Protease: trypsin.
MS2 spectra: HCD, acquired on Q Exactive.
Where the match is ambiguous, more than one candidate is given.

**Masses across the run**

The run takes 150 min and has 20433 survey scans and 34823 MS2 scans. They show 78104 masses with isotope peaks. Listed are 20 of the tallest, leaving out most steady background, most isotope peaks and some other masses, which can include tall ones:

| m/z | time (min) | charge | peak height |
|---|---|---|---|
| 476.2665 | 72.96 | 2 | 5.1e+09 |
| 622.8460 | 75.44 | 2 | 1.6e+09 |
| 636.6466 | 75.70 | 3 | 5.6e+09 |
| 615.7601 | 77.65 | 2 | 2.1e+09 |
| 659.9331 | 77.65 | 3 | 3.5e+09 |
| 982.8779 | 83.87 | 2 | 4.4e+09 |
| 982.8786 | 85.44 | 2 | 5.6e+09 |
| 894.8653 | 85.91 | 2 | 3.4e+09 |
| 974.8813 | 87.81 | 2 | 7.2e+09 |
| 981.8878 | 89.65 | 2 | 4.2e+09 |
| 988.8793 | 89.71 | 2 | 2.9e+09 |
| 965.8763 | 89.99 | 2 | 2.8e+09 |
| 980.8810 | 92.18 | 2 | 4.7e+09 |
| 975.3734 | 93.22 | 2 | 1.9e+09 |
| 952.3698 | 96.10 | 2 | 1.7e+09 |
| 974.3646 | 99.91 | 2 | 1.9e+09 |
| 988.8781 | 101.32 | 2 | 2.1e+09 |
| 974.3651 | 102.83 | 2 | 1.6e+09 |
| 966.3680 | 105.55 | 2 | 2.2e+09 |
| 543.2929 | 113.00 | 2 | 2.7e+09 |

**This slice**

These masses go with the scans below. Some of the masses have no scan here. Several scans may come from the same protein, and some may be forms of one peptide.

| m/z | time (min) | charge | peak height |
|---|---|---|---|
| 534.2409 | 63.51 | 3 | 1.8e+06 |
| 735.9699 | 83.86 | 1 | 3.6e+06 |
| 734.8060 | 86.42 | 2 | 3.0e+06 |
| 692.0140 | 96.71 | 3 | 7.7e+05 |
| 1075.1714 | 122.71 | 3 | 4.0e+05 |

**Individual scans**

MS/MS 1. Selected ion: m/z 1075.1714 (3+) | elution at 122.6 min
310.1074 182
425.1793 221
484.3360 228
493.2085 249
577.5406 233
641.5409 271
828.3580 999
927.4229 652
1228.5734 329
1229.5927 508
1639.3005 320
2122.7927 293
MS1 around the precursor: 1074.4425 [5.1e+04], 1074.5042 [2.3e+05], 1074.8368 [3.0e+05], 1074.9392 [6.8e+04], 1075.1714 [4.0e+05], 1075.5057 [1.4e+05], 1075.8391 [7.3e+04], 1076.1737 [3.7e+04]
Annotated peaks: none made
Hits: unassigned

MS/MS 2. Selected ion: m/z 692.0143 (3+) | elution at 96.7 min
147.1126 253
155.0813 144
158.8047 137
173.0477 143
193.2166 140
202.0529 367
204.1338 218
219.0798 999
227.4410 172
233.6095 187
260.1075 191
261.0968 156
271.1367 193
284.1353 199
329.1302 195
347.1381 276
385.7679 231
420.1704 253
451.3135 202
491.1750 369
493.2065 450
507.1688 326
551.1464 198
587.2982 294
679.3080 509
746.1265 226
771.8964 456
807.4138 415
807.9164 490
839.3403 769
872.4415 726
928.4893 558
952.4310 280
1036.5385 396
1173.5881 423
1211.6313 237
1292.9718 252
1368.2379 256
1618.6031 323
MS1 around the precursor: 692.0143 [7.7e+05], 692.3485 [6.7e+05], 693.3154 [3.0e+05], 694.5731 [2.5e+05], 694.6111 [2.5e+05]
Annotated peaks: 147.1126 = y1, 219.0798 = b2, 587.2982 = y10++, 771.8964 = y15++, 807.4138 = y16++, 807.9164 = y16++ iso1, 872.4415 = y8-NH3, 928.4893 = y18++, 1036.5385 = y9, 1173.5881 = y10
Hits: {"SMIEAGAAAVHFEDQLASVK": 0.90}

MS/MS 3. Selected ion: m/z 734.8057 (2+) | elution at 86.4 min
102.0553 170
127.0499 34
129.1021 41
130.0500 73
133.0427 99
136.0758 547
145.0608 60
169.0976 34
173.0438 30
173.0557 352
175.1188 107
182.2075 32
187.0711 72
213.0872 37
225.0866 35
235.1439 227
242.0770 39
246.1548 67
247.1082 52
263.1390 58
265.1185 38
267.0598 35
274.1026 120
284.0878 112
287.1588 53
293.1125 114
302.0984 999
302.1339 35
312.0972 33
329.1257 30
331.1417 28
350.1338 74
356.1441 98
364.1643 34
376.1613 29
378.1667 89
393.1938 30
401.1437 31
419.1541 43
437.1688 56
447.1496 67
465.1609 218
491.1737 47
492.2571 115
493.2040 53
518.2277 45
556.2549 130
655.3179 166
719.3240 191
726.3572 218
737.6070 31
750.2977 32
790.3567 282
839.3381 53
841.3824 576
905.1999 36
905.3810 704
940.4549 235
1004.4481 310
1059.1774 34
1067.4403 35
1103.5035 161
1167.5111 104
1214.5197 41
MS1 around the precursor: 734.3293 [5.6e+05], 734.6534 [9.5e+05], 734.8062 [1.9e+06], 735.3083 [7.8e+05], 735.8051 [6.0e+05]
Annotated peaks: 102.0553 = immonium E, 136.0758 = immonium Y, 145.0608 = a2, 173.0557 = b2, 175.1188 = y1, 187.0711 = GE internal, 235.1439 = YV-CO internal, 246.1548 = y2, 263.1390 = YV internal, 265.1185 = EY-CO internal, 274.1026 = a3, 284.0878 = b3-H2O, 293.1125 = EY internal, 302.0984 = b3, 350.1338 = GEY internal, 376.1613 = y3-NH3, 378.1667 = YVD internal, 393.1938 = y3, 437.1688 = a4, 447.1496 = b4-H2O, 465.1609 = b4, 492.2571 = y4-CH4SO, 556.2549 = y4, 655.3179 = y5-CH4SO, 719.3240 = y5, 726.3572 = y6-CH4SO, 750.2977 = b7, 790.3567 = y6, 841.3824 = y7-CH4SO, 905.3810 = y7, 940.4549 = y8-CH4SO, 1004.4481 = y8, 1167.5111 = y9
Hits: {"N[+0.9840]GEYVDAYYM[+15.9949]AR": 0.98}

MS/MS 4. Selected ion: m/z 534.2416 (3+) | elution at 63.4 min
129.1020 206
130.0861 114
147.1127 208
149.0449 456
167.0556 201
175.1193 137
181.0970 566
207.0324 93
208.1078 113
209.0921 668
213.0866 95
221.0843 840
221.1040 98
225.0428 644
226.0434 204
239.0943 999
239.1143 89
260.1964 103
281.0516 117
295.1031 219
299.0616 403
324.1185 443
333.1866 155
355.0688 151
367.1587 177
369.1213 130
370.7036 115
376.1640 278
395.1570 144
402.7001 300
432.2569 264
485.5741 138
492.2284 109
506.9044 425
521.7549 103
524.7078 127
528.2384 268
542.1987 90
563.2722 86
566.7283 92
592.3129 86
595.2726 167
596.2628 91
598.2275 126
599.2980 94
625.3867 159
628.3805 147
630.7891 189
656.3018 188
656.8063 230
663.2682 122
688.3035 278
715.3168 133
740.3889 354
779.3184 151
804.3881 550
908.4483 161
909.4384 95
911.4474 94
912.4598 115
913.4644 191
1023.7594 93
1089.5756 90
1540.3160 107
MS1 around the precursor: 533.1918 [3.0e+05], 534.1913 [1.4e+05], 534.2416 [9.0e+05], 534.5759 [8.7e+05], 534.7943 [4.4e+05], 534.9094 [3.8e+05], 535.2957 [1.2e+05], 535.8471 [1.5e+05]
Annotated peaks: 129.1020 = y1-H2O, 130.0861 = y1-NH3, 147.1127 = y1, 208.1078 = b2-H2O, 209.0921 = b2-NH3, 260.1964 = y2, 324.1185 = b3-NH3, 370.7036 = y7-CH4SO++, 395.1570 = b4-NH3, 402.7001 = y7++, 521.7549 = y9++, 524.7078 = b10-H2O++, 528.2384 = precursor-H2O+++, 542.1987 = b5-NH3, 563.2722 = y10-CH4SO++, 592.3129 = y5, 595.2726 = y10++, 598.2275 = b11-H2O++, 630.7891 = y11++, 656.3018 = y12-CH4SO++, 656.8063 = y12-CH4SO++ iso1, 688.3035 = y12++, 779.3184 = b7-H2O, 804.3881 = y7
Hits: {"QPDAM[+15.9949]THPDGM[+15.9949]QIK": 0.75}

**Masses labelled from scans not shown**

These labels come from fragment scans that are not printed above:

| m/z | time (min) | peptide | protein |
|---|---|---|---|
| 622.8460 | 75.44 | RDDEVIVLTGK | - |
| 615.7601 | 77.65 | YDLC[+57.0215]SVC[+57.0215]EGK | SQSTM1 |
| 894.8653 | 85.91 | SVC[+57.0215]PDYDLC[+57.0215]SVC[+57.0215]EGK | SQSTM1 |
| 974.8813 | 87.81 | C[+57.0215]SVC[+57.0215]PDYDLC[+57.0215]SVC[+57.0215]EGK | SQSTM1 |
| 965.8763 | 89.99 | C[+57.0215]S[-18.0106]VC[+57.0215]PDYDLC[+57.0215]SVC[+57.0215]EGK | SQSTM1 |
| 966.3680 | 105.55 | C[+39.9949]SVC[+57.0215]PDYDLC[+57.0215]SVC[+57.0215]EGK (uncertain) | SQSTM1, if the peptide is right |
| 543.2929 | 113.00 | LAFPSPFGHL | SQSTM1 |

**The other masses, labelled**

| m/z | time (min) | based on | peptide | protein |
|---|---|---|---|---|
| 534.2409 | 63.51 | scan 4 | QPDAM[+15.9949]THPDGM[+15.9949]QIK (uncertain) | - |
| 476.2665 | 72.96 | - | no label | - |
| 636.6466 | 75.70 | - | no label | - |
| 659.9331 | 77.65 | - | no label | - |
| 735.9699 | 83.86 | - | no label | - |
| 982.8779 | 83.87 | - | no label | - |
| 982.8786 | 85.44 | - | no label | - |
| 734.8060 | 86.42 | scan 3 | N[+0.9840]GEYVDAYYM[+15.9949]AR | - |
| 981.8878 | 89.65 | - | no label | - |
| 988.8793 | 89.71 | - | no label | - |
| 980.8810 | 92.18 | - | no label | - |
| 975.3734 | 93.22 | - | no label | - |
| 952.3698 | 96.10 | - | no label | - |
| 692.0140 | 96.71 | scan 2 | SMIEAGAAAVHFEDQLASVK | - |
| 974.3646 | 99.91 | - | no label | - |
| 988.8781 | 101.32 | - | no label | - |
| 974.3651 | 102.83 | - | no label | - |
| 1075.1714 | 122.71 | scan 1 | no label | - |